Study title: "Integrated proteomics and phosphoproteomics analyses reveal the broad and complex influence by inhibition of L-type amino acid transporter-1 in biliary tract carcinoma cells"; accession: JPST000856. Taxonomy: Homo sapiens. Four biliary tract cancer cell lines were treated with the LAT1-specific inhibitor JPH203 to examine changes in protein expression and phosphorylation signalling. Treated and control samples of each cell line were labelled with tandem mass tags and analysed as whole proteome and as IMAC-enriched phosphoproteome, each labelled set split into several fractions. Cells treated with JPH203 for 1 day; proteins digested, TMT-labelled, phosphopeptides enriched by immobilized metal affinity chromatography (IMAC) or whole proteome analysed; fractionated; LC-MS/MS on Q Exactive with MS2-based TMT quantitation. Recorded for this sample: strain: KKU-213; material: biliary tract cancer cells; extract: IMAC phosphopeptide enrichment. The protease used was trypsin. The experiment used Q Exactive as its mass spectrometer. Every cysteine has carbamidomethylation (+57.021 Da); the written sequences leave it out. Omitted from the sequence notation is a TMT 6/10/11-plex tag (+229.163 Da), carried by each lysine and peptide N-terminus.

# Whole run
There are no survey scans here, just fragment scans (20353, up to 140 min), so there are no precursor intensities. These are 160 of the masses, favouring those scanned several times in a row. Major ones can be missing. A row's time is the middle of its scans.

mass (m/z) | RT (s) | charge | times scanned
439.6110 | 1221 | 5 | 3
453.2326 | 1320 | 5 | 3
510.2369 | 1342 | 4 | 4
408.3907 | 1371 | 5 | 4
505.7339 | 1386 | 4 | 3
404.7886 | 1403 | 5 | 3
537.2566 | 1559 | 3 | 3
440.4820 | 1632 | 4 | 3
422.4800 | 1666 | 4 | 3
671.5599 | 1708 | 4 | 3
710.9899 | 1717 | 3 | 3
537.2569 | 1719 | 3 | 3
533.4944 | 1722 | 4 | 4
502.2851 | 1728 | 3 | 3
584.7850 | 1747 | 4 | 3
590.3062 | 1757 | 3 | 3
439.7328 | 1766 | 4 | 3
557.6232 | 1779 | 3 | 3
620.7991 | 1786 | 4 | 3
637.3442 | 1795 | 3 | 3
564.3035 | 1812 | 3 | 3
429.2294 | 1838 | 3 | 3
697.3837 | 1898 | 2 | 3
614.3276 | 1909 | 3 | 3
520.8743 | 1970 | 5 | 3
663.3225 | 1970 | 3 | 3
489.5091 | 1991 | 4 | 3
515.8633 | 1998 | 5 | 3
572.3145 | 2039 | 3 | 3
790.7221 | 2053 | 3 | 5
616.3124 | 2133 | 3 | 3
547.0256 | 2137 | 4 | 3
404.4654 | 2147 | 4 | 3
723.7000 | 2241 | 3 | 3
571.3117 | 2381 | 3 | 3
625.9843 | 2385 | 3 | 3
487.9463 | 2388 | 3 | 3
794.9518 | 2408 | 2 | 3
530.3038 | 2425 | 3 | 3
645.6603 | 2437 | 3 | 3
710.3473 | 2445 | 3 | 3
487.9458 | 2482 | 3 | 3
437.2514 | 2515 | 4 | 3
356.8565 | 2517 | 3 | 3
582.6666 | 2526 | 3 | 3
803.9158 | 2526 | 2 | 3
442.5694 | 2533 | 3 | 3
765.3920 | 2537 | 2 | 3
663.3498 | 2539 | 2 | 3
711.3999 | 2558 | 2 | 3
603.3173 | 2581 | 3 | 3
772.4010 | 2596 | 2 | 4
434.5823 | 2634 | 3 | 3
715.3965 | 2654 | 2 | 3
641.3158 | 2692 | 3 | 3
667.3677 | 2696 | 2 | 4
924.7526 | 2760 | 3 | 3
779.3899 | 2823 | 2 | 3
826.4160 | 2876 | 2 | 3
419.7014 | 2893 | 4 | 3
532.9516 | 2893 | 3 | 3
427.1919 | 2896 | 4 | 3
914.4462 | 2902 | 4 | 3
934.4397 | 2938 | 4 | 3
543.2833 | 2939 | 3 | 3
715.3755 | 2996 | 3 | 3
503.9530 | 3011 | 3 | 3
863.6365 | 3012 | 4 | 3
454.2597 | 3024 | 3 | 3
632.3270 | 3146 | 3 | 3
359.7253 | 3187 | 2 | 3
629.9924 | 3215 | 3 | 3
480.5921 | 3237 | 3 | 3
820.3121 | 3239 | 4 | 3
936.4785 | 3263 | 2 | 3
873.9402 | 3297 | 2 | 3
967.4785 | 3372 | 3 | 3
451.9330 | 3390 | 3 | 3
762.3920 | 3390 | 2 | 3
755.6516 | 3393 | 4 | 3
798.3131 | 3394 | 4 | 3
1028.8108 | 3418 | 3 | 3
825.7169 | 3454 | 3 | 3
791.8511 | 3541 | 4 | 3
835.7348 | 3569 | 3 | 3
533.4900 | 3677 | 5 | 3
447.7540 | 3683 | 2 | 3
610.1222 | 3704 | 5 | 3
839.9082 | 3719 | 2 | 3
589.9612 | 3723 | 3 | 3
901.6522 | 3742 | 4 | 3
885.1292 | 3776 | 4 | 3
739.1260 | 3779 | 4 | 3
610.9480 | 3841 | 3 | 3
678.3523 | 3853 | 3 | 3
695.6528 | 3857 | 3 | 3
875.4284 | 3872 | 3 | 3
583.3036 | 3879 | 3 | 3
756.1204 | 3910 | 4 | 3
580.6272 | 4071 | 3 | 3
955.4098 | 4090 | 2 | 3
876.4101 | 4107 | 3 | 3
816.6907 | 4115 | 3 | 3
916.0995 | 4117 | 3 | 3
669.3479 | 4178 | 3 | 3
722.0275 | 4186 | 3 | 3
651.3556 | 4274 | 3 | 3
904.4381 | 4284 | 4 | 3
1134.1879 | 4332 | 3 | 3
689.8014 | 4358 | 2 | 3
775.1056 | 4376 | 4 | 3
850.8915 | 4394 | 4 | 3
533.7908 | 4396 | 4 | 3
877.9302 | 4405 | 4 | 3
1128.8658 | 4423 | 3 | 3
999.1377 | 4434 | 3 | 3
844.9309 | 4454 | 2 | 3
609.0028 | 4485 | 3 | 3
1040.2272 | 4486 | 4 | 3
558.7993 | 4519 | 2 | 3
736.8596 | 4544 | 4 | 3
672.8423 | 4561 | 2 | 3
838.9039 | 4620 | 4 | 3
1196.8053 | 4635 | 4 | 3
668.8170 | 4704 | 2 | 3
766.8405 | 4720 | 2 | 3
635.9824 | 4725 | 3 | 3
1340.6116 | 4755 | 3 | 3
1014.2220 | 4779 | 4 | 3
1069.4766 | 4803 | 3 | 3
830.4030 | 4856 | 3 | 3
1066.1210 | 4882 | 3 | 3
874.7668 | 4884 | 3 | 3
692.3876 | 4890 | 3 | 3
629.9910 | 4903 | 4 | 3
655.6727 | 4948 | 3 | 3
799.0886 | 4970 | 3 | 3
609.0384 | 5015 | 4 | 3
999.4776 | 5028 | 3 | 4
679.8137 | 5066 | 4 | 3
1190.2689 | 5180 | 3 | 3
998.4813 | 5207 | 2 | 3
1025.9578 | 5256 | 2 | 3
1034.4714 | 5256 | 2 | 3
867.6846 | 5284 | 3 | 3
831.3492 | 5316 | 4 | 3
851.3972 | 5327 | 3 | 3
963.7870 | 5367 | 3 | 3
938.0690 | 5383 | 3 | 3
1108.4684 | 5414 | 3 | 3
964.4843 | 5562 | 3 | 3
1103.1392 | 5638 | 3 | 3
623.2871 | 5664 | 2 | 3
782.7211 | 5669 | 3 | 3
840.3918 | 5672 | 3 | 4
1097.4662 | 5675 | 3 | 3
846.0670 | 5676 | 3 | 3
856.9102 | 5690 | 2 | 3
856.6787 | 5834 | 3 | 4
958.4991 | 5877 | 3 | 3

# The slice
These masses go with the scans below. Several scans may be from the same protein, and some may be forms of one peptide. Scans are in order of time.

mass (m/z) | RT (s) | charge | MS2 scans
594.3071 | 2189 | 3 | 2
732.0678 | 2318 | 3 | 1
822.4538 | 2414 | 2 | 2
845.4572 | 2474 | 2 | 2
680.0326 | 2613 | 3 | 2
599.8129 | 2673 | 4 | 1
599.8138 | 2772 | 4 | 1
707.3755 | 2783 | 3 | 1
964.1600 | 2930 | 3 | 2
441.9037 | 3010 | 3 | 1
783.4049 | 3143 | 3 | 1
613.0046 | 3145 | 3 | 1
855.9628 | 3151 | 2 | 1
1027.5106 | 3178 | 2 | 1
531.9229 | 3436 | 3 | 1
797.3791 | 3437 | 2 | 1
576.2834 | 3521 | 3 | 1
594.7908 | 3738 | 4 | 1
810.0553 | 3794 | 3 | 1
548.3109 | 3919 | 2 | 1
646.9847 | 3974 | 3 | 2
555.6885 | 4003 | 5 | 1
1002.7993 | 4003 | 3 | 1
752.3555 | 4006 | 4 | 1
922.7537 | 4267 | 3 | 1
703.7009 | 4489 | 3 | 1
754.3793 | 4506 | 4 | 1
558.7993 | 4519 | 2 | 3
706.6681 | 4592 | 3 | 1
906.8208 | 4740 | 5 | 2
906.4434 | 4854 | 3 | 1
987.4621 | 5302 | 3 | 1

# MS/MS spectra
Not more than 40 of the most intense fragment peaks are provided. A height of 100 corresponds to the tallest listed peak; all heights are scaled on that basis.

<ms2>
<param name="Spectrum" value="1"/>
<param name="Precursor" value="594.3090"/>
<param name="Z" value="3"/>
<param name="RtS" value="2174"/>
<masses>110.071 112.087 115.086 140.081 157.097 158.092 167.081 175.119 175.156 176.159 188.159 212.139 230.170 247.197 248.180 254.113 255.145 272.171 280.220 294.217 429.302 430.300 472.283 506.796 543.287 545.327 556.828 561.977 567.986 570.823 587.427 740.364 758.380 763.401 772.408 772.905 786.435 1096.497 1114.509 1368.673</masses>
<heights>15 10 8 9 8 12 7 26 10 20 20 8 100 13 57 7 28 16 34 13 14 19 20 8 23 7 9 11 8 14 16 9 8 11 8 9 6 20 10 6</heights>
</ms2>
Matched peaks: 175.12 [y1 +R], 272.17 [y2 +P], 543.29 [y5 +PSS], 587.43 [b1 +K], 294.22 [b1^2], 472.28 [b5^2], 158.09 [y1-NH3], 255.15 [y2-NH3], 740.36 [y7-H3PO4], 1096.50 [y11-H3PO4], 506.80 [b6-H3PO4^2], 570.82 [b7-H3PO4^2], 112.09 [immonium R-NH3], 230.17 [whole tag]
Candidate: KPSGDS[+79.9663]QPSSPR (0.80) or KPS[+79.9663]GDSQPSSPR (0.10)
Protein: Rho GTPase-activating protein 39 (ARHGAP39, Q9C0H5)

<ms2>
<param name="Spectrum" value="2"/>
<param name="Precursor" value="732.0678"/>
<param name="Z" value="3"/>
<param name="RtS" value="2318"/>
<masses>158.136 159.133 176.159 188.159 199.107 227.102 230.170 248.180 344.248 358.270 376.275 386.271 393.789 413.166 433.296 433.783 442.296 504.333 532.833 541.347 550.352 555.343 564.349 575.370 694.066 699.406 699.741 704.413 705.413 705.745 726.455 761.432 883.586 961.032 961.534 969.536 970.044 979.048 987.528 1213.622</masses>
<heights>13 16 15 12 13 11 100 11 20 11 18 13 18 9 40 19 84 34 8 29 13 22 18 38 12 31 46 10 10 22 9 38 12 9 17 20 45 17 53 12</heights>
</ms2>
Matched peaks: 376.28 [y1 +K], 433.30 [y2 +G], 504.33 [y3 +A], 575.37 [y4 +A], 704.41 [y5 +E], 761.43 [y6 +G], 987.53 [y8 +PE], 1213.62 [y10 +PE], 386.27 [b1 +R], 883.59 [b4-H3PO4], 442.30 [b4-H3PO4^2], 555.34 [b6-H3PO4^2], 699.41 [prec-H3PO4^3], 199.11 [internal-PE-CO], 227.10 [internal-PE], 413.17 [internal-EPEG], 230.17 [whole tag], 699.74 [prec-H3PO4^3 isotope]
Candidate: RKAS[+79.9663]PEPEGEAAGK (0.99)
Protein: Interferon regulatory factor 2-binding protein 1 (IRF2BP1, Q8IU81)

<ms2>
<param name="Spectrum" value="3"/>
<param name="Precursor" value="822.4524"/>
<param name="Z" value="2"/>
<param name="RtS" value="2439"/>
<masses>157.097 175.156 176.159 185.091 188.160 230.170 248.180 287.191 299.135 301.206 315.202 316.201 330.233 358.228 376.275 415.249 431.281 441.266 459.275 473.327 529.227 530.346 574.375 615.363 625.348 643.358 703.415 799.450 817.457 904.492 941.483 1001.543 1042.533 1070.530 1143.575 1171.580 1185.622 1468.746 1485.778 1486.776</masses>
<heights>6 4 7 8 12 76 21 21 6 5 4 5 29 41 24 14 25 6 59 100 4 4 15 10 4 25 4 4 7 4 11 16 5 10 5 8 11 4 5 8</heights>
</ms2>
Matched peaks: 376.28 [y1 +K], 473.33 [y2 +P], 574.38 [y3 +T], 703.42 [y4 +E], 817.46 [y5 +N], 904.49 [y6 +S], 1001.54 [y7 +P], 1185.62 [y9 +PS], 287.19 [b1 +G], 358.23 [b2 +A], 459.28 [b3 +T], 643.36 [b5 +PS], 941.48 [b8 +PSN], 1070.53 [b9 +E], 1171.58 [b10 +T], 799.45 [y5-H2O], 441.27 [b3-H2O], 625.35 [b5-H2O], 330.23 [a2], 431.28 [a3], 615.36 [a5], 1042.53 [a9], 1143.58 [a10], 157.10 [internal-PS-CO], 185.09 [internal-PS], 299.14 [internal-PSN], 529.23 [internal-PSNET], 230.17 [whole tag]
Candidate: GATPSPSNETPK (0.99)
Protein: Myristoylated alanine-rich C-kinase substrate (MARCKS, P29966)

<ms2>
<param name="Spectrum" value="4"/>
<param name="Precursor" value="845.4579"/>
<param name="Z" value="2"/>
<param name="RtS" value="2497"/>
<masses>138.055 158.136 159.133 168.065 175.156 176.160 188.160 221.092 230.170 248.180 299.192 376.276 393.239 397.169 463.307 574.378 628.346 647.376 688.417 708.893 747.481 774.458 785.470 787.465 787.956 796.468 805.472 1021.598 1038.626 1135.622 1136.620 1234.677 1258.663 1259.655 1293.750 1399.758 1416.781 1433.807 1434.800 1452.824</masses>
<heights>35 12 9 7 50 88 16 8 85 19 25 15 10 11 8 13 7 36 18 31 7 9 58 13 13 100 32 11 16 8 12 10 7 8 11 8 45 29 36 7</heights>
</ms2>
Matched peaks: 376.28 [y1 +K], 463.31 [y2 +S], 688.42 [y5 +PGA], 785.47 [y6 +P], 393.24 [y6^2], 1038.63 [y8 +PR], 1293.75 [y11 +PGT], 647.38 [y11^2], 397.17 [b1 +S[+79.9663]], 1021.60 [y8-NH3], 796.47 [prec-H3PO4^2], 230.17 [whole tag]
Candidate: S[+79.9663]PGTPRPPGASK (0.99)
Protein: Coiled-coil domain-containing protein 9 (CCDC9, Q9Y3X0)

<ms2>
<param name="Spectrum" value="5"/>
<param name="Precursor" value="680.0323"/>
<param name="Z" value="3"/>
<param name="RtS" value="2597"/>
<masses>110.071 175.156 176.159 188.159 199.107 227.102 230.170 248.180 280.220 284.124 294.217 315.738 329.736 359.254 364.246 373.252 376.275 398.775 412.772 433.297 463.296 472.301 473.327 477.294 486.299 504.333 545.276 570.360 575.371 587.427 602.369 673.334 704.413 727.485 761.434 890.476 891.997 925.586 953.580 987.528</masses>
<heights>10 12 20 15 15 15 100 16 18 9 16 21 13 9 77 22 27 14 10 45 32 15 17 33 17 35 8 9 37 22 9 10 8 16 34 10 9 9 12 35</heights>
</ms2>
Compared with scan 2, this peptide measures about 156.11 Da lighter. Recurring here: that scan's y1, y2, y3, y4, y5, y6 and y8.
Matched peaks: 376.28 [y1 +K], 433.30 [y2 +G], 504.33 [y3 +A], 575.37 [y4 +A], 704.41 [y5 +E], 761.43 [y6 +G], 890.48 [y7 +E], 987.53 [y8 +P], 587.43 [b1 +K], 294.22 [b1^2], 329.74 [b2^2 +A], 727.49 [b3-H3PO4], 364.25 [b3-H3PO4^2], 412.77 [b4-H3PO4^2], 953.58 [b5-H3PO4], 477.29 [b5-H3PO4^2], 199.11 [internal-PE-CO], 227.10 [internal-PE], 284.12 [internal-PEG], 230.17 [whole tag]
Candidate: KAS[+79.9663]PEPEGEAAGK (0.99)
Protein: Interferon regulatory factor 2-binding protein 1 (IRF2BP1, Q8IU81)

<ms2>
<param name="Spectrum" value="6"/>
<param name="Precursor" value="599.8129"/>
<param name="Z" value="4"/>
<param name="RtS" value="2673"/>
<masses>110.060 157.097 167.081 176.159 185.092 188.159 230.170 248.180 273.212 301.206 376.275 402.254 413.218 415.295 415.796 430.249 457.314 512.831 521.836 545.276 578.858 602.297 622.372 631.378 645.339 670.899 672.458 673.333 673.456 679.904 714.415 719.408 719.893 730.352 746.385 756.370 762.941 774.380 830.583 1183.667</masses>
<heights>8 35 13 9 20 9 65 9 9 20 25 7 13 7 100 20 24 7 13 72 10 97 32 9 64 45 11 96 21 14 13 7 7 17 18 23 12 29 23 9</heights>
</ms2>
Matched peaks: 376.28 [y1 +K], 830.58 [y3 +PK], 415.80 [y3^2], 719.89 [y8^2], 301.21 [b1 +A], 430.25 [b2 +E], 545.28 [b3 +D], 602.30 [b4 +G], 673.33 [b5 +A], 774.38 [b6 +T], 457.31 [y4-H3PO4^2], 521.84 [y5-H3PO4^2], 578.86 [y6-H3PO4^2], 622.37 [y7-H3PO4^2], 670.90 [y8-H3PO4^2], 714.42 [y9-H3PO4^2], 762.94 [y10-H3PO4^2], 756.37 [b6-H2O], 273.21 [a1], 402.25 [a2], 645.34 [a5], 746.39 [a6], 157.10 [internal-PS-CO], 167.08 [internal-PS-H2O], 185.09 [internal-PS], 230.17 [whole tag]
Candidate: AEDGATPSPSNET[+79.9663]PKK (0.99)
Protein: Myristoylated alanine-rich C-kinase substrate (MARCKS, P29966)

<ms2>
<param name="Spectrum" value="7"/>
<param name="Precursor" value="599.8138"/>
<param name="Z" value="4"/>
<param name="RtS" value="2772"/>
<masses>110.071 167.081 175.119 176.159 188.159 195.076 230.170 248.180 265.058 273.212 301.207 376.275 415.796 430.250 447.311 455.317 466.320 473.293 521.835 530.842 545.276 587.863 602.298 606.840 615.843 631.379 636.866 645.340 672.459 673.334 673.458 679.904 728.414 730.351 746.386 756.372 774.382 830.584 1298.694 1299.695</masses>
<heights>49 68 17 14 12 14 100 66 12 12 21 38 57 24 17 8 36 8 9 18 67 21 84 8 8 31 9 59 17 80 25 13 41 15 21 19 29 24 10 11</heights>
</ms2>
Same precursor as scan 6, but 2 min later. A modification may sit on another residue here, which would move the fragments between the two sites. Shared peaks include that scan's b2, b3, b4, b5, b6, y1, y3 and y3^2.
Matched peaks: 376.28 [y1 +K], 830.58 [y3 +PK], 415.80 [y3^2], 466.32 [y4^2 +T], 530.84 [y5^2 +E], 587.86 [y6^2 +N], 631.38 [y7^2 +S], 679.90 [y8^2 +P], 301.21 [b1 +A], 430.25 [b2 +E], 545.28 [b3 +D], 602.30 [b4 +G], 673.33 [b5 +A], 774.38 [b6 +T], 521.84 [y5-H2O^2], 756.37 [b6-H2O], 273.21 [a1], 645.34 [a5], 746.39 [a6], 265.06 [internal-PS[+79.9663]], 455.32 [internal-PK], 230.17 [whole tag]
Candidate: AEDGATPS[+79.9663]PSNETPKK (0.95)
Protein: Myristoylated alanine-rich C-kinase substrate (MARCKS, P29966)

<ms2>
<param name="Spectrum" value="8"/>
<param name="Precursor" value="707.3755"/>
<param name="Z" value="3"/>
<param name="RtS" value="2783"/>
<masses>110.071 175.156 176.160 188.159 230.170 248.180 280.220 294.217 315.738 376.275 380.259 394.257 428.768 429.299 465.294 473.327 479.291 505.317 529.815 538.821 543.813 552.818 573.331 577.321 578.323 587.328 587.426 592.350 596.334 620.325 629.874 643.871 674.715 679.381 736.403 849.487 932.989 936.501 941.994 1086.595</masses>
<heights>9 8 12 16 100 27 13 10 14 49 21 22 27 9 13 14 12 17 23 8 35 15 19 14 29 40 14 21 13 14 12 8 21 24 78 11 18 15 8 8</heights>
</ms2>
Matched peaks: 376.28 [y1 +K], 505.32 [y2 +E], 592.35 [y3 +S], 679.38 [y4 +S], 736.40 [y5 +G], 849.49 [y6 +I], 587.43 [b1 +K], 294.22 [b1^2], 394.26 [b3^2 +AE], 936.50 [b4-H2O], 428.77 [b4-H3PO4^2], 479.29 [b5-H3PO4^2], 543.81 [b6-H3PO4^2], 587.33 [b7-H3PO4^2], 643.87 [b8-H3PO4^2], 674.72 [prec-H3PO4^3], 230.17 [whole tag]
Candidate: KAES[+79.9663]TESIGSSEK (0.90) or KAEST[+79.9663]ESIGSSEK (0.05)
Protein: Regulator of nonsense transcripts 3B (UPF3B, Q9BZI7)

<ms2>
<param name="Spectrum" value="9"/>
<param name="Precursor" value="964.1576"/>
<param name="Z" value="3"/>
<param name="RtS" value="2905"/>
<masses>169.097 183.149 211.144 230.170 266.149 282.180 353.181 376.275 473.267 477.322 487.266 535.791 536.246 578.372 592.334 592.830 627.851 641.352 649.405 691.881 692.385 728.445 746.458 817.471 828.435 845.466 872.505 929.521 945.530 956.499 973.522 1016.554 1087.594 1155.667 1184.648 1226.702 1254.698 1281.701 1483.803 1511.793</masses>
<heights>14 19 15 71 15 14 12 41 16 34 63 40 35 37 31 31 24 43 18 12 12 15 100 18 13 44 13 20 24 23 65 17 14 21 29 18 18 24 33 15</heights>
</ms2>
Matched peaks: 376.28 [y1 +K], 477.32 [y2 +T], 578.37 [y3 +T], 649.41 [y4 +A], 746.46 [y5 +P], 845.47 [b6], 973.52 [b7 +Q], 487.27 [b7^2], 535.79 [b8^2 +P], 592.33 [b9^2 +L], 1254.70 [b10 +A], 627.85 [b10^2], 691.88 [b11^2 +Q], 1511.79 [b12 +E], 728.45 [y5-H2O], 872.51 [y7-H3PO4], 929.52 [y8-H3PO4], 1016.55 [y9-H3PO4], 1087.59 [y10-H3PO4], 1184.65 [y11-H3PO4], 592.83 [y11-H3PO4^2], 1281.70 [y12-H3PO4], 641.35 [y12-H3PO4^2], 828.44 [b6-NH3], 956.50 [b7-NH3], 817.47 [a6], 945.53 [a7], 1226.70 [a10], 1483.80 [a12], 169.10 [internal-PA], 183.15 [internal-PL-CO], 211.14 [internal-PL], 266.15 [internal-PPA], 282.18 [internal-PLA], 353.18 [internal-PPAS], 230.17 [whole tag], 692.39 [b11^2 isotope]
Candidate: RATASEQPLAQEPPASGGS[+79.9663]PATTK (0.99)
Protein: Ladinin-1 (LAD1, O00515)

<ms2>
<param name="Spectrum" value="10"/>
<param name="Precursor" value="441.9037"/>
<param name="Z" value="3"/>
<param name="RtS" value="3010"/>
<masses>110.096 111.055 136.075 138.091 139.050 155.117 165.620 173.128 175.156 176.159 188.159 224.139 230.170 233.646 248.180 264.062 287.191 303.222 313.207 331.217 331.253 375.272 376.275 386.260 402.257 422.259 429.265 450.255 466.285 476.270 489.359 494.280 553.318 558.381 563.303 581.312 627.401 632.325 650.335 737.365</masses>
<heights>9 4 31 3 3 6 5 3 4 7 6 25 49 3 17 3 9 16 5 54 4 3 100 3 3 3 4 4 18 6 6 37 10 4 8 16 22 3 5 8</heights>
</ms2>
Matched peaks: 376.28 [y1 +K], 489.36 [y2 +L], 331.22 [b1 +T], 494.28 [b2 +Y], 581.31 [b3 +S], 558.38 [y3-H3PO4], 476.27 [b2-H2O], 563.30 [b3-H2O], 650.34 [b4-H2O], 737.37 [b5-H3PO4], 303.22 [a1], 466.29 [a2], 553.32 [a3], 136.08 [immonium Y], 230.17 [whole tag]
Candidate: TYSSS[+79.9663]LK (0.55) or TYSS[+79.9663]SLK (0.40)
Protein: Ladinin-1 (LAD1, O00515)

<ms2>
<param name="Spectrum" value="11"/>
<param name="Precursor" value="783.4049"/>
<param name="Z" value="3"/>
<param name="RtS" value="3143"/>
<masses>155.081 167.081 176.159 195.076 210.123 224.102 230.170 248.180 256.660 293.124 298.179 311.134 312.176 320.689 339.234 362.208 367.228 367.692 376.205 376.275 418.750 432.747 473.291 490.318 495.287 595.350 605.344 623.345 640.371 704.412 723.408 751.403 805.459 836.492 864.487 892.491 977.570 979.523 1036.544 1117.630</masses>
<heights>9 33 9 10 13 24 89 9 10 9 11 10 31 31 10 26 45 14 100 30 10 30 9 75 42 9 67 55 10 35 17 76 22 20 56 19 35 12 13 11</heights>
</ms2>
Matched peaks: 376.28 [y1 +K], 490.32 [y2 +N], 605.34 [y3 +D], 704.41 [y4 +V], 805.46 [y5 +T], 892.49 [y6 +S], 979.52 [y7 +S], 1036.54 [y8 +G], 367.23 [b1 +H], 495.29 [b2 +Q], 623.35 [b3 +Q], 312.18 [b3^2], 751.40 [b4 +Q], 376.21 [b4^2], 864.49 [b5 +L], 432.75 [b5^2], 977.57 [b6 +L], 473.29 [y2-NH3], 367.69 [b4-NH3^2], 1117.63 [b8-H3PO4], 339.23 [a1], 595.35 [a3], 723.41 [a4], 836.49 [a5], 155.08 [internal-PG], 230.17 [whole tag]
Candidate: HQQQLLAS[+79.9663]PGSSTVDNK (0.99)
Protein: Exportin-4 (XPO4, Q9C0E2)

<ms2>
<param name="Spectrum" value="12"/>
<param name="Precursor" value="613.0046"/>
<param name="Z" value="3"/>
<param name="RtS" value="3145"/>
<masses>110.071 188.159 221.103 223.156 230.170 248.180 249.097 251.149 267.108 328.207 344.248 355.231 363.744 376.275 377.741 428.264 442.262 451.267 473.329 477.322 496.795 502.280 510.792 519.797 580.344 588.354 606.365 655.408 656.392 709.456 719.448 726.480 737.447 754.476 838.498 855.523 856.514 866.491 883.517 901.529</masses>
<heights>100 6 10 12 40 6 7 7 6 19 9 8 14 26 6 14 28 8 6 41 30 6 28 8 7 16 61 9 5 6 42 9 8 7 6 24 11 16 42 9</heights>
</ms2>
Matched peaks: 376.28 [y1 +K], 477.32 [y2 +T], 606.37 [y3 +E], 719.45 [y4 +L], 856.51 [y5 +H], 588.35 [y3-H2O], 838.50 [y5-H2O], 655.41 [b4-H3PO4], 328.21 [b4-H3PO4^2], 754.48 [b5-H3PO4], 377.74 [b5-H3PO4^2], 883.52 [b6-H3PO4], 442.26 [b6-H3PO4^2], 510.79 [b7-H3PO4^2], 580.34 [prec-H3PO4^3], 223.16 [internal-HL-CO], 249.10 [internal-EH-H2O], 251.15 [internal-HL], 267.11 [internal-EH], 110.07 [immonium H], 230.17 [whole tag]
Candidate: RSLS[+79.9663]VEHLETK (0.55) or RS[+79.9663]LSVEHLETK (0.45)
Protein: Tyrosine-protein phosphatase non-receptor type 3 (PTPN3, P26045)

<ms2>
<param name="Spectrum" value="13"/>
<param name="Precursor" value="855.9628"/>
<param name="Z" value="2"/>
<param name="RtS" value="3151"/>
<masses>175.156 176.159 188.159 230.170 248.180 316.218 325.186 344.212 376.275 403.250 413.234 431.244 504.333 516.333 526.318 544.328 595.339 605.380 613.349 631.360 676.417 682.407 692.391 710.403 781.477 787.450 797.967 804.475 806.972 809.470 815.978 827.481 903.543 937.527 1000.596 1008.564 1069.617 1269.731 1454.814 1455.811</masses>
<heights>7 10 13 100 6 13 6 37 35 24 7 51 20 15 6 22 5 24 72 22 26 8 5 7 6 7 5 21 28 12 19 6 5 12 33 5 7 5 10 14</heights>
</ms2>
Matched peaks: 376.28 [y1 +K], 504.33 [y2 +Q], 605.38 [y3 +T], 676.42 [y4 +A], 804.48 [y5 +Q], 903.54 [y6 +V], 1000.60 [y7 +P], 344.21 [b1 +N], 431.24 [b2 +S], 544.33 [b3 +L], 787.45 [y5-NH3], 1069.62 [y8-H3PO4], 1269.73 [y10-H3PO4], 413.23 [b2-H2O], 526.32 [b3-H2O], 613.35 [b4-H3PO4], 710.40 [b5-H3PO4], 809.47 [b6-H3PO4], 937.53 [b7-H3PO4], 1008.56 [b8-H3PO4], 316.22 [a1], 403.25 [a2], 516.33 [a3], 806.97 [prec-H3PO4^2], 325.19 [internal-PVQ], 230.17 [whole tag]
Candidate: NSLS[+79.9663]PVQATQK (0.99)
Protein: Ladinin-1 (LAD1, O00515)

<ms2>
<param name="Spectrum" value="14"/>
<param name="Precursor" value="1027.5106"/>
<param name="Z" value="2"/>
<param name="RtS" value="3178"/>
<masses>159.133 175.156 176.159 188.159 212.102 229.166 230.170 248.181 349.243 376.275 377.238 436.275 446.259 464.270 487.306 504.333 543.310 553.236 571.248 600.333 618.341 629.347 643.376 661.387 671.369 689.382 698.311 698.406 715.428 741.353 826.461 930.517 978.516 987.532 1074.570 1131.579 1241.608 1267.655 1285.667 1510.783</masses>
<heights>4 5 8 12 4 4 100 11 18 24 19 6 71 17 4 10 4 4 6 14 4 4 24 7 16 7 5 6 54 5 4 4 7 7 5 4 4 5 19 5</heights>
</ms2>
Matched peaks: 376.28 [y1 +K], 504.33 [y2 +Q], 715.43 [y4 +PN], 930.52 [y6 +SQ], 987.53 [y7 +G], 1074.57 [y8 +S], 1285.67 [y11 +PGG], 1510.78 [y14 +PGA], 377.24 [b1 +F], 698.31 [b4 +S[+79.9663]PG], 487.31 [y2-NH3], 698.41 [y4-NH3], 826.46 [y5-NH3], 1267.66 [y11-H2O], 446.26 [b2-H3PO4], 543.31 [b3-H3PO4], 600.33 [b4-H3PO4], 671.37 [b5-H3PO4], 1241.61 [b12-H3PO4], 349.24 [a1], 978.52 [prec-H3PO4^2], 212.10 [internal-PN], 230.17 [whole tag]
Candidate: FS[+79.9663]PGAPGGSGSQPNQK (0.99)
Protein: Zyxin (ZYX, Q15942)

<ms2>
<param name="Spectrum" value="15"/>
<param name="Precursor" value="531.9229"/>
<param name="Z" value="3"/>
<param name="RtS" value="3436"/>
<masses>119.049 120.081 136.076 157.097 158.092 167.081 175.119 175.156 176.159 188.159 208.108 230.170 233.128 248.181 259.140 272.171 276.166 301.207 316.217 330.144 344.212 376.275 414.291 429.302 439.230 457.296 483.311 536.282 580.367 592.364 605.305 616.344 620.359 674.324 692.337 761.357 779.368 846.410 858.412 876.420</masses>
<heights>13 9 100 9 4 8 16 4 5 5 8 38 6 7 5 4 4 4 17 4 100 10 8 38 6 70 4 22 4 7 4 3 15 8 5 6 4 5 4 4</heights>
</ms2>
Matched peaks: 175.12 [y1 +R], 276.17 [y2 +T], 439.23 [y3 +Y], 536.28 [y4 +P], 344.21 [b1 +N], 457.30 [b2 +L], 620.36 [b3 +Y], 158.09 [y1-NH3], 259.14 [y2-NH3], 605.31 [y5-H3PO4], 692.34 [y6-H3PO4], 779.37 [y7-H3PO4], 876.42 [y8-H3PO4], 316.22 [a1], 429.30 [a2], 592.36 [a3], 136.08 [immonium Y], 230.17 [whole tag]
Candidate: NLYPSSS[+79.9663]PYTR (0.90) or NLYPSS[+79.9663]SPYTR (0.05)
Protein: Protein SGT1 homolog (SUGT1, Q9Y2Z0)

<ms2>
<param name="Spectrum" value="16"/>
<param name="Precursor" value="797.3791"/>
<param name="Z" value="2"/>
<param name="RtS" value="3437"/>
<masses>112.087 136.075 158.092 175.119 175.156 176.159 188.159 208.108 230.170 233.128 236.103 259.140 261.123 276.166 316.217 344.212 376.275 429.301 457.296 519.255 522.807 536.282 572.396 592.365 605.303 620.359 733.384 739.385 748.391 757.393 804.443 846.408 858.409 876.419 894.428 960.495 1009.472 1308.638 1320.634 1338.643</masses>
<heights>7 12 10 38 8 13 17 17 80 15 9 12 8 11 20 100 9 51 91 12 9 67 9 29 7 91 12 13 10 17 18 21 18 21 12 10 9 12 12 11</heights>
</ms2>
Same neutral mass as scan 15, at another charge and at about the same time. Shared peaks include that scan's b1, b2, b3, y1, y2 and y4.
Matched peaks: 175.12 [y1 +R], 276.17 [y2 +T], 536.28 [y4 +PY], 344.21 [b1 +N], 457.30 [b2 +L], 620.36 [b3 +Y], 804.44 [b5 +PS], 158.09 [y1-NH3], 259.14 [y2-NH3], 519.26 [y4-NH3], 605.30 [y5-H3PO4], 876.42 [y8-H3PO4], 960.50 [b7-H3PO4], 316.22 [a1], 429.30 [a2], 592.37 [a3], 748.39 [prec-H3PO4^2], 233.13 [internal-YP-CO], 261.12 [internal-YP], 112.09 [immonium R-NH3], 136.08 [immonium Y], 230.17 [whole tag]
Candidate: NLYPSSS[+79.9663]PYTR (0.95)
Protein: Protein SGT1 homolog (SUGT1, Q9Y2Z0)

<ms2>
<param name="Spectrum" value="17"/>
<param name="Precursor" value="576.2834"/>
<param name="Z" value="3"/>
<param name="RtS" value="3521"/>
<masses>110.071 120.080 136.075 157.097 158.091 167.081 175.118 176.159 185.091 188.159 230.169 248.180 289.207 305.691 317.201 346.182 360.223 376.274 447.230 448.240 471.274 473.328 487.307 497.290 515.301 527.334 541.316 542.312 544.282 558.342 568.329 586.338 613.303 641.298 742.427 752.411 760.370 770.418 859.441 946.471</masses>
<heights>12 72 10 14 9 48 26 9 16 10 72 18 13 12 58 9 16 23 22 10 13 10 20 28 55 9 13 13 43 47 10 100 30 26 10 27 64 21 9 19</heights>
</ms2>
Matched peaks: 175.12 [y1 +R], 346.18 [y3 +GN], 447.23 [y4 +T], 544.28 [y5 +P], 317.20 [b1 +S], 515.30 [b3 +PT], 586.34 [b4 +A], 770.42 [b6 +PS], 158.09 [y1-NH3], 613.30 [y6-H3PO4], 760.37 [y7-H3PO4], 859.44 [y8-H3PO4], 946.47 [y9-H3PO4], 497.29 [b3-H2O], 568.33 [b4-H2O], 752.41 [b6-H2O], 289.21 [a1], 487.31 [a3], 558.34 [a4], 742.43 [a6], 157.10 [internal-PS-CO], 167.08 [internal-PS-H2O], 185.09 [internal-PS], 120.08 [immonium F], 230.17 [whole tag]
Candidate: SPTAPSVFS[+79.9663]PTGNR (0.99)
Protein: Negative elongation factor A (NELFA, Q9H3P2)

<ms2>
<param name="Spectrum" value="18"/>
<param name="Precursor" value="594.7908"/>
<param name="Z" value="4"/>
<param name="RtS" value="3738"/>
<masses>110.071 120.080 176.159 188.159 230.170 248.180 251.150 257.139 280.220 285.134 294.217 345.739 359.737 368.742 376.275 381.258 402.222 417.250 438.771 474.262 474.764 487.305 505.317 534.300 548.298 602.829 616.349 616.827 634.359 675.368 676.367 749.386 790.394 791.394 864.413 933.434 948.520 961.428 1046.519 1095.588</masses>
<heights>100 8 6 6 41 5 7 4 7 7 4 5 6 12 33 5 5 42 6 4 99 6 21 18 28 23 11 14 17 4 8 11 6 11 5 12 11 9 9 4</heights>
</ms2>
Matched peaks: 376.28 [y1 +K], 505.32 [y2 +E], 634.36 [y3 +E], 749.39 [y4 +D], 864.41 [y5 +D], 294.22 [b1^2 +K], 359.74 [b2^2 +M], 417.25 [b3^2 +N[+0.9840]], 948.52 [b4 +D], 474.76 [b4^2], 1095.59 [b5 +F], 548.30 [b5^2], 616.83 [b6^2 +H], 487.31 [y2-H2O], 616.35 [y3-H2O], 933.43 [y6-H3PO4], 1046.52 [y7-H3PO4], 251.15 [internal-HI], 257.14 [internal-FH-CO], 285.13 [internal-FH], 110.07 [immonium H], 120.08 [immonium F], 230.17 [whole tag]
Candidate: KMN[+0.9840]DFHIS[+79.9663]DDEEK (0.90)
Protein: Microtubule-associated protein 9 (MAP9, Q49MG5)

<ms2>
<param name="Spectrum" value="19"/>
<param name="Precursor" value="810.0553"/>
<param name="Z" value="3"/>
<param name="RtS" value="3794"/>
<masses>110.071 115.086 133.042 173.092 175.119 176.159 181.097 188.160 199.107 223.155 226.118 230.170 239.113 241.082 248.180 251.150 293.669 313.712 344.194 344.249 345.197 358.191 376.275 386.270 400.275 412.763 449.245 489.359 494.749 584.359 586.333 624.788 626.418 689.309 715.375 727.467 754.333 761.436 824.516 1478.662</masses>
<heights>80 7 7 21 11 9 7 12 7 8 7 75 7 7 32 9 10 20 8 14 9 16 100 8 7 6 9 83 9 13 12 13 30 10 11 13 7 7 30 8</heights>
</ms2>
Matched peaks: 376.28 [y1 +K], 386.27 [b1 +R], 586.33 [b3-H2O], 293.67 [b3-H2O^2], 344.19 [b4-H3PO4^2], 230.17 [whole tag]
Candidate: RM[+15.9949]AT[+79.9663]ELS[+79.9663]DAILEGYPK (0.45) or MMDS[+79.9663]SPVRTTAEAQRPWR (0.15) or RM[+15.9949]AT[+79.9663]ELSDAILEGY[+79.9663]PK (0.10) or something else (0.30)
Protein: Homologous-pairing protein 2 homolog (PSMC3IP, Q9P2W1), if the peptide is right

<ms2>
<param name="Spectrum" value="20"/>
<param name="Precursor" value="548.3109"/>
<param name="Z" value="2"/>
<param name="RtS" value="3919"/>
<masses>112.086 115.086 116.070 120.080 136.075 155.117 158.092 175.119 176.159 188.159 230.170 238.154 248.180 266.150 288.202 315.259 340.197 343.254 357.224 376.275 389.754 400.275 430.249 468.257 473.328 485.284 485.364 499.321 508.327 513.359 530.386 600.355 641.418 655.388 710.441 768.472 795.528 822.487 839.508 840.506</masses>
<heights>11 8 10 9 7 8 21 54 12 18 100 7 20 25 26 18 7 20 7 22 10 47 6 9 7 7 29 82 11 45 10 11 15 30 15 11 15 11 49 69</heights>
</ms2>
Matched peaks: 175.12 [y1 +R], 288.20 [y2 +L], 343.25 [b1 +L], 400.28 [b2 +G], 513.36 [b3 +L], 641.42 [b4 +Q], 158.09 [y1-NH3], 357.22 [y3-H3PO4], 485.28 [y4-H3PO4], 655.39 [y6-H3PO4], 710.44 [b5-H3PO4], 315.26 [a1], 485.36 [a3], 499.32 [prec-H3PO4^2], 112.09 [immonium R-NH3], 230.17 [whole tag]
Candidate: LGLQS[+79.9663]LR (0.99)
Protein: ADP-ribosylation factor 4 (ARF4, P18085)

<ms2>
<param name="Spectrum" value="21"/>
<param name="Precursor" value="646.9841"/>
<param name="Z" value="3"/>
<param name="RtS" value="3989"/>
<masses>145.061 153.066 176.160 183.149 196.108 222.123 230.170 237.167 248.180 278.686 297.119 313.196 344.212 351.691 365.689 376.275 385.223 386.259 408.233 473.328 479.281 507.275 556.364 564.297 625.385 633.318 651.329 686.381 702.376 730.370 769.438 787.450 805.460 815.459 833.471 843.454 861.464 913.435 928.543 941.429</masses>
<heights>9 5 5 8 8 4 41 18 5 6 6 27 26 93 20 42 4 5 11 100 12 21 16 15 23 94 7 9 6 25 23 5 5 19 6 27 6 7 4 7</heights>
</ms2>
Matched peaks: 376.28 [y1 +K], 473.33 [y2 +P], 237.17 [y2^2], 344.21 [b1 +N], 507.28 [b2 +Y], 564.30 [b3 +G], 941.43 [b6 +S[+79.9663]PL], 556.36 [y3-H3PO4], 278.69 [y3-H3PO4^2], 787.45 [y6-H3PO4], 633.32 [b4-H3PO4], 730.37 [b5-H3PO4], 843.45 [b6-H3PO4], 479.28 [a2], 913.44 [a6], 145.06 [internal-SG], 230.17 [whole tag]
Candidate: NYGS[+79.9663]PLISGST[+79.9663]PK (0.95)
Protein: Mediator of RNA polymerase II transcription subunit 1 (MED1, Q15648)

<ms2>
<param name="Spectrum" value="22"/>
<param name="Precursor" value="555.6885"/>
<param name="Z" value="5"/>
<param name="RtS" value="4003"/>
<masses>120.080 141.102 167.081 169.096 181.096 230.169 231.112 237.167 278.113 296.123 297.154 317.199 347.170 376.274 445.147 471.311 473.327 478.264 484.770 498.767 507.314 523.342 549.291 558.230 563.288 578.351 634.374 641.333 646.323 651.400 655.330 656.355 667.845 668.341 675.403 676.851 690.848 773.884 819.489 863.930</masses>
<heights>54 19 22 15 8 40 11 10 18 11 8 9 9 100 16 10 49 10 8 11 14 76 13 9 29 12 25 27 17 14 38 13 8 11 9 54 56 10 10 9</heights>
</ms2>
Matched peaks: 376.27 [y1 +K], 523.34 [y2 +F], 651.40 [y3 +Q], 819.49 [y5 +PA], 498.77 [b7^2], 563.29 [b8^2 +E], 655.33 [b10^2 +PS], 690.85 [b11^2 +A], 634.37 [y3-NH3], 656.36 [b4-NH3], 646.32 [b10-H2O^2], 773.88 [b13-H3PO4^2], 141.10 [internal-AP-CO], 169.10 [internal-AP], 297.15 [internal-PAQ], 347.17 [internal-AQF], 120.08 [immonium F], 230.17 [whole tag]
Candidate: EASRPPEEPSAPS[+79.9663]PTLPAQFK (0.85) or something else (0.15)
Protein: Negative elongation factor A (NELFA, Q9H3P2)

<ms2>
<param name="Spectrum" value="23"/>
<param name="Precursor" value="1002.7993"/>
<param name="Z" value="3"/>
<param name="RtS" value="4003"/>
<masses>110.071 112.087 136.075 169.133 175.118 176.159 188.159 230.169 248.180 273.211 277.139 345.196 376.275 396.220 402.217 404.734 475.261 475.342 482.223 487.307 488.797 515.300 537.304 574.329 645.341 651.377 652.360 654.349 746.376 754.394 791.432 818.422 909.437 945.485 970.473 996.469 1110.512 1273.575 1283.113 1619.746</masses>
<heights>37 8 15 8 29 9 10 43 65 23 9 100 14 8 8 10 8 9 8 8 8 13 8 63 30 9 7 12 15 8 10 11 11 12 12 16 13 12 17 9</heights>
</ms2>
Matched peaks: 175.12 [y1 +R], 475.26 [y5], 574.33 [y6 +V], 746.38 [y8 +GD], 909.44 [y9 +Y], 996.47 [y10 +S], 1110.51 [y11 +N], 1273.58 [y12 +Y], 1619.75 [y15 +FAQ], 345.20 [b1 +N[+0.9840]], 402.22 [b2 +G], 515.30 [b3 +L], 652.36 [b4 +H], 404.73 [b5^2 +R], 791.43 [b5-NH3], 396.22 [b5-NH3^2], 537.30 [b8-H3PO4^2], 645.34 [b10-H3PO4^2], 754.39 [b12-H3PO4^2], 818.42 [b13-H3PO4^2], 487.31 [a3], 110.07 [immonium H], 112.09 [immonium R-NH3], 136.08 [immonium Y], 230.17 [whole tag]
Candidate: N[+0.9840]GLHRPVS[+79.9663]TDFAQYNSYGDVSGGVR (0.90)
Protein: Actin-binding LIM protein 1 (ABLIM1, O14639)

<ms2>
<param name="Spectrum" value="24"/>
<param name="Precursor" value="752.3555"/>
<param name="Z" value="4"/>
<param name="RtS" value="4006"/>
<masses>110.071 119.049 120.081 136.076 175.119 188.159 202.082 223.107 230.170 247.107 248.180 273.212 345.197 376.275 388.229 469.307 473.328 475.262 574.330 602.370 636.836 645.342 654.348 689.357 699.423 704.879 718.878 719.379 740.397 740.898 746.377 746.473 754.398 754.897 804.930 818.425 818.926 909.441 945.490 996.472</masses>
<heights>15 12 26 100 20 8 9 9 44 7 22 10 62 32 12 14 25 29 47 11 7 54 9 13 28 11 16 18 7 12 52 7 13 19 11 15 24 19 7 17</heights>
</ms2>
The same neutral mass as scan 23, in a different charge state and at about the same time. Shared peaks include scan 23's b1, y1, y5, y6, y8, y9 and y10.
Matched peaks: 175.12 [y1 +R], 388.23 [y4 +GGV], 475.26 [y5 +S], 574.33 [y6 +V], 689.36 [y7 +D], 746.38 [y8 +G], 909.44 [y9 +Y], 996.47 [y10 +S], 345.20 [b1 +N[+0.9840]], 645.34 [b10-H3PO4^2], 718.88 [b11-H3PO4^2], 754.40 [b12-H3PO4^2], 818.43 [b13-H3PO4^2], 202.08 [internal-NS], 110.07 [immonium H], 120.08 [immonium F], 136.08 [immonium Y], 230.17 [whole tag], 719.38 [b11-H3PO4^2 isotope], 754.90 [b12-H3PO4^2 isotope], 818.93 [b13-H3PO4^2 isotope]
Candidate: N[+0.9840]GLHRPVS[+79.9663]TDFAQYNSYGDVSGGVR (0.90)
Protein: Actin-binding LIM protein 1 (ABLIM1, O14639)

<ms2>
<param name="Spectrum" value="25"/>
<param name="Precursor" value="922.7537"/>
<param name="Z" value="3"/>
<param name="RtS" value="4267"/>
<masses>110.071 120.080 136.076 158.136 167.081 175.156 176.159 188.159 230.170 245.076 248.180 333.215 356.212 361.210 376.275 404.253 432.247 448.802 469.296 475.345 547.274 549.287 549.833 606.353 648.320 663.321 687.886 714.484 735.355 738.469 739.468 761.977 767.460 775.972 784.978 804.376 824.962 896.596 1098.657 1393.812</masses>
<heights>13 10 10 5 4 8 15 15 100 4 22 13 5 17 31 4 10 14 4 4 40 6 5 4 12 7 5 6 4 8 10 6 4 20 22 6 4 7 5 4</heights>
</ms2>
Matched peaks: 376.28 [y1 +K], 896.60 [y3 +YK], 448.80 [y3^2], 1098.66 [y5 +SD], 549.83 [y5^2], 687.89 [y7^2 +FE], 361.21 [b1 +M], 432.25 [b2 +A], 547.27 [b3 +D], 648.32 [b4 +T], 735.36 [b5 +S], 804.38 [b6-H3PO4], 333.22 [a1], 404.25 [a2], 120.08 [immonium F], 136.08 [immonium Y], 230.17 [whole tag]
Candidate: MADTSS[+79.9663]MDEDFESDYKK (0.95)
Protein: Ubiquitin carboxyl-terminal hydrolase 32 (USP32, Q8NFA0)

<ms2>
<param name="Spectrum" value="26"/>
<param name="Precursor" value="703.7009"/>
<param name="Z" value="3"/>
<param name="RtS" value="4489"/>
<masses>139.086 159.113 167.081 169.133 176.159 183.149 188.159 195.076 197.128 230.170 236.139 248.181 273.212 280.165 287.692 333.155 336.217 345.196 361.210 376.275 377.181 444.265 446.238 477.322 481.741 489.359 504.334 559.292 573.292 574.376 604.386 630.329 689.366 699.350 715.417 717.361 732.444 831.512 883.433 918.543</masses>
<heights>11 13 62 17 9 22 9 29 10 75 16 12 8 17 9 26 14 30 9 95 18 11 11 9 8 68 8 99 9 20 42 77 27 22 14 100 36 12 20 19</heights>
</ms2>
Matched peaks: 376.28 [y1 +K], 489.36 [y2 +L], 604.39 [y3 +D], 732.44 [y4 +Q], 831.51 [y5 +V], 918.54 [y6 +S], 345.20 [b1 +D], 444.27 [b2 +V], 559.29 [b3 +D], 630.33 [b4 +A], 717.36 [b5 +S], 715.42 [y4-NH3], 699.35 [b5-H2O], 883.43 [b7-H3PO4], 689.37 [a5], 230.17 [whole tag]
Candidate: DVDASPS[+79.9663]PLSVQDLK (0.98)
Protein: SURP and G-patch domain-containing protein 1 (SUGP1, Q8IWZ8)

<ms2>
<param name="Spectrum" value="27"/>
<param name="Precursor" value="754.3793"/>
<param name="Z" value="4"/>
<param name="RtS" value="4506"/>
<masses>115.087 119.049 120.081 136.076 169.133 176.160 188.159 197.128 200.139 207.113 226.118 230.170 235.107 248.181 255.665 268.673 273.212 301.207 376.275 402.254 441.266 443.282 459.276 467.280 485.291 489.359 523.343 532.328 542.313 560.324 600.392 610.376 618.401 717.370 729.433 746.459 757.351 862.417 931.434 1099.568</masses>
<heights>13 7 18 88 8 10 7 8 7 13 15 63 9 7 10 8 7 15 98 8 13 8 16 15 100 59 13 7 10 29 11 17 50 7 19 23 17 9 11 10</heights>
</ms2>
Matched peaks: 376.28 [y1 +K], 489.36 [y2 +L], 618.40 [y3 +E], 746.46 [y4 +Q], 301.21 [b1 +A], 402.25 [b2 +T], 600.39 [y3-H2O], 729.43 [y4-NH3], 485.29 [b3-H3PO4], 757.35 [b12-H3PO4^2], 273.21 [a1], 169.13 [internal-PV-CO], 197.13 [internal-PV], 207.11 [internal-YA-CO], 235.11 [internal-YA], 136.08 [immonium Y], 230.17 [whole tag]
Candidate: ATT[+79.9663]PPNQGRPDS[+79.9663]PVYANLQELK (0.80) or ATT[+79.9663]PPNQGRPDSPVY[+79.9663]ANLQELK (0.10) or something else (0.10)
Protein: Rho GTPase-activating protein 12 (ARHGAP12, Q8IWW6)

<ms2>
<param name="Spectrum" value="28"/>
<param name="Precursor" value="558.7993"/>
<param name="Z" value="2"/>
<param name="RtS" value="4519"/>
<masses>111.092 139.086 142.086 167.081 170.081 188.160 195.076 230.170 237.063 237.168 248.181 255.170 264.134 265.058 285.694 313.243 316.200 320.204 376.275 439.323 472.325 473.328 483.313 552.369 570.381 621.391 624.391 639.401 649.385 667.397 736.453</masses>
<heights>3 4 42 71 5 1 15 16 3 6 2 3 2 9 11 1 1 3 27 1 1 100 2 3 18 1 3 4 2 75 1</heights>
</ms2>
Matched peaks: no ion series assigned
Candidate: unassigned

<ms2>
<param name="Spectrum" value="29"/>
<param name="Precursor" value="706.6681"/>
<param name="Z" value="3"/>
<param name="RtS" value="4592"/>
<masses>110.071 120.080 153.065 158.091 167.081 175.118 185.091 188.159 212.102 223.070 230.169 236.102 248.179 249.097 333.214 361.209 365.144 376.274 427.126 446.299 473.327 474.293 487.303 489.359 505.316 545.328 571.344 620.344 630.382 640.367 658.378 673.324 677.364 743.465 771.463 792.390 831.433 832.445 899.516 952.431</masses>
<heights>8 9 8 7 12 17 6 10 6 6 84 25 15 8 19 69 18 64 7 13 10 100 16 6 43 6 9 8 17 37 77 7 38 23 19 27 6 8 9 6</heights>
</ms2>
Matched peaks: 376.27 [y1 +K], 505.32 [y2 +E], 620.34 [y3 +D], 677.36 [y4 +G], 792.39 [y5 +D], 361.21 [b1 +M], 474.29 [b2 +L], 571.34 [b3 +P], 658.38 [b4 +S], 771.46 [b5 +L], 899.52 [b6 +Q], 487.30 [y2-H2O], 640.37 [b4-H2O], 333.21 [a1], 446.30 [a2], 630.38 [a4], 743.47 [a5], 167.08 [internal-PS-H2O], 185.09 [internal-PS], 230.17 [whole tag]
Candidate: MLPSLQES[+79.9663]MDGDEK (0.99)
Protein: Protein Njmu-R1 (C17orf75, Q9HAS0)

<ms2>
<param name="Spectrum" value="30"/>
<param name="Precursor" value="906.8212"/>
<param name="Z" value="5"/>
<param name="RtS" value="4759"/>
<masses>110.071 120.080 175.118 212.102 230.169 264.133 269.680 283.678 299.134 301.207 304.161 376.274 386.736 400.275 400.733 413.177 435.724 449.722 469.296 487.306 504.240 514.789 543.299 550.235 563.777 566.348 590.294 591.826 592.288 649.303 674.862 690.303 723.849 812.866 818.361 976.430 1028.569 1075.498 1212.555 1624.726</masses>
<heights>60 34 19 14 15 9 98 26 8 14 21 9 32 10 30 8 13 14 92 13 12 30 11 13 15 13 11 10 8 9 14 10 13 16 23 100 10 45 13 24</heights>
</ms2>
Matched peaks: 175.12 [y1 +R], 304.16 [y2 +E], 504.24 [y4 +AE], 690.30 [y6 +GE], 818.36 [y8 +GA], 976.43 [y10 +AS], 1075.50 [y11 +V], 1212.56 [y12 +H], 1624.73 [y16], 812.87 [y16^2], 301.21 [b1 +A], 400.28 [b2 +V], 449.72 [b6^2], 563.78 [b8^2 +LD], 592.29 [b9^2 +G], 469.30 [b3-H3PO4], 566.35 [b4-H3PO4], 400.73 [b6-H3PO4^2], 1028.57 [b8-H3PO4], 514.79 [b8-H3PO4^2], 543.30 [b9-H3PO4^2], 591.83 [b10-H3PO4^2], 723.85 [b12-H3PO4^2], 212.10 [internal-PN], 299.13 [internal-PNS], 413.18 [internal-PNSN], 550.24 [internal-PNSNH], 649.30 [internal-PNSNHV], 110.07 [immonium H], 120.08 [immonium F], 230.17 [whole tag]
Candidate: AVS[+79.9663]PPHLDGPPS[+79.9663]PRS[+79.9663]PVIGSEVFLPNSNHVASGAGEAEER (0.65) or AVS[+79.9663]PPHLDGPPS[+79.9663]PRSPVIGS[+79.9663]EVFLPNSNHVASGAGEAEER (0.15) or AVS[+79.9663]PPHLDGPPSPRS[+79.9663]PVIGS[+79.9663]EVFLPNSNHVASGAGEAEER (0.05) or something else (0.15)
Protein: Protein PML (PML, P29590)

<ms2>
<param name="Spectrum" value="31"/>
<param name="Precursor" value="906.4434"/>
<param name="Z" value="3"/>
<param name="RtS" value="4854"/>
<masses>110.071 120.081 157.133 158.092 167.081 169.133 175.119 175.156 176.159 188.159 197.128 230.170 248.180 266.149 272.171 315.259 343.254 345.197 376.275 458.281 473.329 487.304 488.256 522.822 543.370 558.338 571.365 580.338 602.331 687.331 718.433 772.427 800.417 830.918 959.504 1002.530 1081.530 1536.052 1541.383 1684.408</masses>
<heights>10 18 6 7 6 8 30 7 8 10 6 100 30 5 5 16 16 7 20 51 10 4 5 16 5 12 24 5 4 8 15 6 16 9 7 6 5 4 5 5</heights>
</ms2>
Matched peaks: 175.12 [y1 +R], 487.30 [y4 +AQL], 558.34 [y5 +A], 522.82 [y7^2 +KE], 580.34 [y8^2 +D], 830.92 [y12^2], 343.25 [b1 +I], 458.28 [b2 +D], 571.37 [b3 +L], 718.43 [b4 +F], 158.09 [y1-NH3], 1081.53 [y17-H3PO4^2], 959.50 [b7-H3PO4], 315.26 [a1], 543.37 [a3], 602.33 [internal-EDK], 120.08 [immonium F], 230.17 [whole tag]
Candidate: IDLFGS[+79.9663]DNEEEDKEAAQLR (0.99)
Protein: Elongation factor 1-delta (EEF1D, P29692)

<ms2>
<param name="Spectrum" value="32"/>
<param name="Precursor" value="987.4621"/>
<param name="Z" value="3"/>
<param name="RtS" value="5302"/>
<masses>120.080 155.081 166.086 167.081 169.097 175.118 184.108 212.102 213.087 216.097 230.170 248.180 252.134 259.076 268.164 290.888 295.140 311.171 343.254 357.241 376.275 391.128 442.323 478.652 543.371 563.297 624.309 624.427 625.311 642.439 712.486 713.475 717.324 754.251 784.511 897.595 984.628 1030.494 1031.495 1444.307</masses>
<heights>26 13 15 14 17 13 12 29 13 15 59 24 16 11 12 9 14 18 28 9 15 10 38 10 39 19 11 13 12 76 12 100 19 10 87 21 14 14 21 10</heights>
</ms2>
Matched peaks: 166.09 [y1 +F], 343.25 [b1 +I], 442.32 [b2 +V], 543.37 [b3 +T], 642.44 [b4 +V], 713.48 [b5 +A], 784.51 [b6 +A], 897.60 [b7 +I], 984.63 [b8 +S], 624.43 [b4-H2O], 169.10 [internal-PA], 184.11 [internal-NP-CO], 212.10 [internal-NP], 216.10 [internal-SQ], 311.17 [internal-PNV], 391.13 [internal-NM[+15.9949]E], 120.08 [immonium F], 230.17 [whole tag]
Candidate: IVTVAAISQDSNPAT[+79.9663]PNVSTNM[+15.9949]EEF (0.50) or IVTVAAISQDSNPATPNVS[+79.9663]TNM[+15.9949]EEF (0.15) or IVTVAAISQDS[+79.9663]NPATPNVSTNM[+15.9949]EEF (0.15) or IVTVAAISQDSNPATPNVST[+79.9663]NM[+15.9949]EEF (0.10)
Protein: Transcription factor Sp4 (SP4, Q02446)

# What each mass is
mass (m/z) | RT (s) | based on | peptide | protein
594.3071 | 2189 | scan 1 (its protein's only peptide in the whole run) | KPSGDS[+79.9663]QPSSPR (site uncertain) | ARHGAP39 (rests on one peptide)
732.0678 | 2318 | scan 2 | RKAS[+79.9663]PEPEGEAAGK | IRF2BP1
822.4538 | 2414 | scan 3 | GATPSPSNETPK | MARCKS
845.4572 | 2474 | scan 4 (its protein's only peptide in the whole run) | S[+79.9663]PGTPRPPGASK | CCDC9 (rests on one peptide)
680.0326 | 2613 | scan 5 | KAS[+79.9663]PEPEGEAAGK | IRF2BP1
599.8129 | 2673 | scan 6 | AEDGATPSPSNET[+79.9663]PKK | MARCKS
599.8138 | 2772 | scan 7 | AEDGATPS[+79.9663]PSNETPKK | MARCKS
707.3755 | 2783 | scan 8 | KAES[+79.9663]TESIGSSEK (site uncertain) | UPF3B
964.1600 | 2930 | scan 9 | RATASEQPLAQEPPASGGS[+79.9663]PATTK | LAD1
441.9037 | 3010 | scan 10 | TYSSS[+79.9663]LK (site uncertain) | LAD1
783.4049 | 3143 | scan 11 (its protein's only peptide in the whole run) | HQQQLLAS[+79.9663]PGSSTVDNK | XPO4 (rests on one peptide)
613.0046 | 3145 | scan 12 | RSLS[+79.9663]VEHLETK (site uncertain) | PTPN3
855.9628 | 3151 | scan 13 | NSLS[+79.9663]PVQATQK | LAD1
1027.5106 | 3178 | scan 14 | FS[+79.9663]PGAPGGSGSQPNQK | ZYX
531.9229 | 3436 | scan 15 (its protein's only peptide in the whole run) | NLYPSSS[+79.9663]PYTR (site uncertain) | SUGT1 (rests on one peptide)
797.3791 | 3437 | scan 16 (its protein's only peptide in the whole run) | NLYPSSS[+79.9663]PYTR | SUGT1 (rests on one peptide)
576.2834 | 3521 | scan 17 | SPTAPSVFS[+79.9663]PTGNR | NELFA
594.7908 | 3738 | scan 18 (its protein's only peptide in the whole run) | KMN[+0.9840]DFHIS[+79.9663]DDEEK | MAP9 (rests on one peptide)
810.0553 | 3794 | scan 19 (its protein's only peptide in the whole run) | RM[+15.9949]AT[+79.9663]ELS[+79.9663]DAILEGYPK (only a guess) | PSMC3IP, if the peptide is right (rests on one peptide)
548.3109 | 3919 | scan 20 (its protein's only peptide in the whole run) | LGLQS[+79.9663]LR | ARF4 (rests on one peptide)
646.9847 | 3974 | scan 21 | NYGS[+79.9663]PLISGST[+79.9663]PK | MED1
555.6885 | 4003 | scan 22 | EASRPPEEPSAPS[+79.9663]PTLPAQFK | NELFA
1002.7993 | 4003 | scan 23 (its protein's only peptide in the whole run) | N[+0.9840]GLHRPVS[+79.9663]TDFAQYNSYGDVSGGVR | ABLIM1 (rests on one peptide)
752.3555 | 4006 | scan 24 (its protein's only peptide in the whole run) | N[+0.9840]GLHRPVS[+79.9663]TDFAQYNSYGDVSGGVR | ABLIM1 (rests on one peptide)
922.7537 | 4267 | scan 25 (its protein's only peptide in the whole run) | MADTSS[+79.9663]MDEDFESDYKK | USP32 (rests on one peptide)
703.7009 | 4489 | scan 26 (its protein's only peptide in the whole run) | DVDASPS[+79.9663]PLSVQDLK | SUGP1 (rests on one peptide)
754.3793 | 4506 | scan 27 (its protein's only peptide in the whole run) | ATT[+79.9663]PPNQGRPDS[+79.9663]PVYANLQELK (site uncertain) | ARHGAP12 (rests on one peptide)
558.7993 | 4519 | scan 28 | unlabelled | -
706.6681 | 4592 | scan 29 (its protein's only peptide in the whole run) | MLPSLQES[+79.9663]MDGDEK | C17orf75 (rests on one peptide)
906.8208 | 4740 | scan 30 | AVS[+79.9663]PPHLDGPPS[+79.9663]PRS[+79.9663]PVIGSEVFLPNSNHVASGAGEAEER (site uncertain) | PML
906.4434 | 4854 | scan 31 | IDLFGS[+79.9663]DNEEEDKEAAQLR | EEF1D
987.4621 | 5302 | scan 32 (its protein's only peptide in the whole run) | IVTVAAISQDSNPAT[+79.9663]PNVSTNM[+15.9949]EEF (site uncertain) | SP4 (rests on one peptide)

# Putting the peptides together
- Scans 2 and 5: 2 peptides of Interferon regulatory factor 2-binding protein 1 (IRF2BP1, Q8IU81). These scans cover residues 381-394 of its 584 residues.
- Scans 3, 6 and 7: 2 peptides of Myristoylated alanine-rich C-kinase substrate (MARCKS, P29966). These scans cover residues 138-153 of its 332 residues.
- Scans 9, 10 and 13: 3 peptides of Ladinin-1 (LAD1, O00515). These scans cover residues 120-130, 283-306 and 361-367 of its 517 residues.
- Scans 17 and 22: 2 peptides of Negative elongation factor A (NELFA, Q9H3P2). These scans cover residues 225-238 and 351-371 of its 528 residues.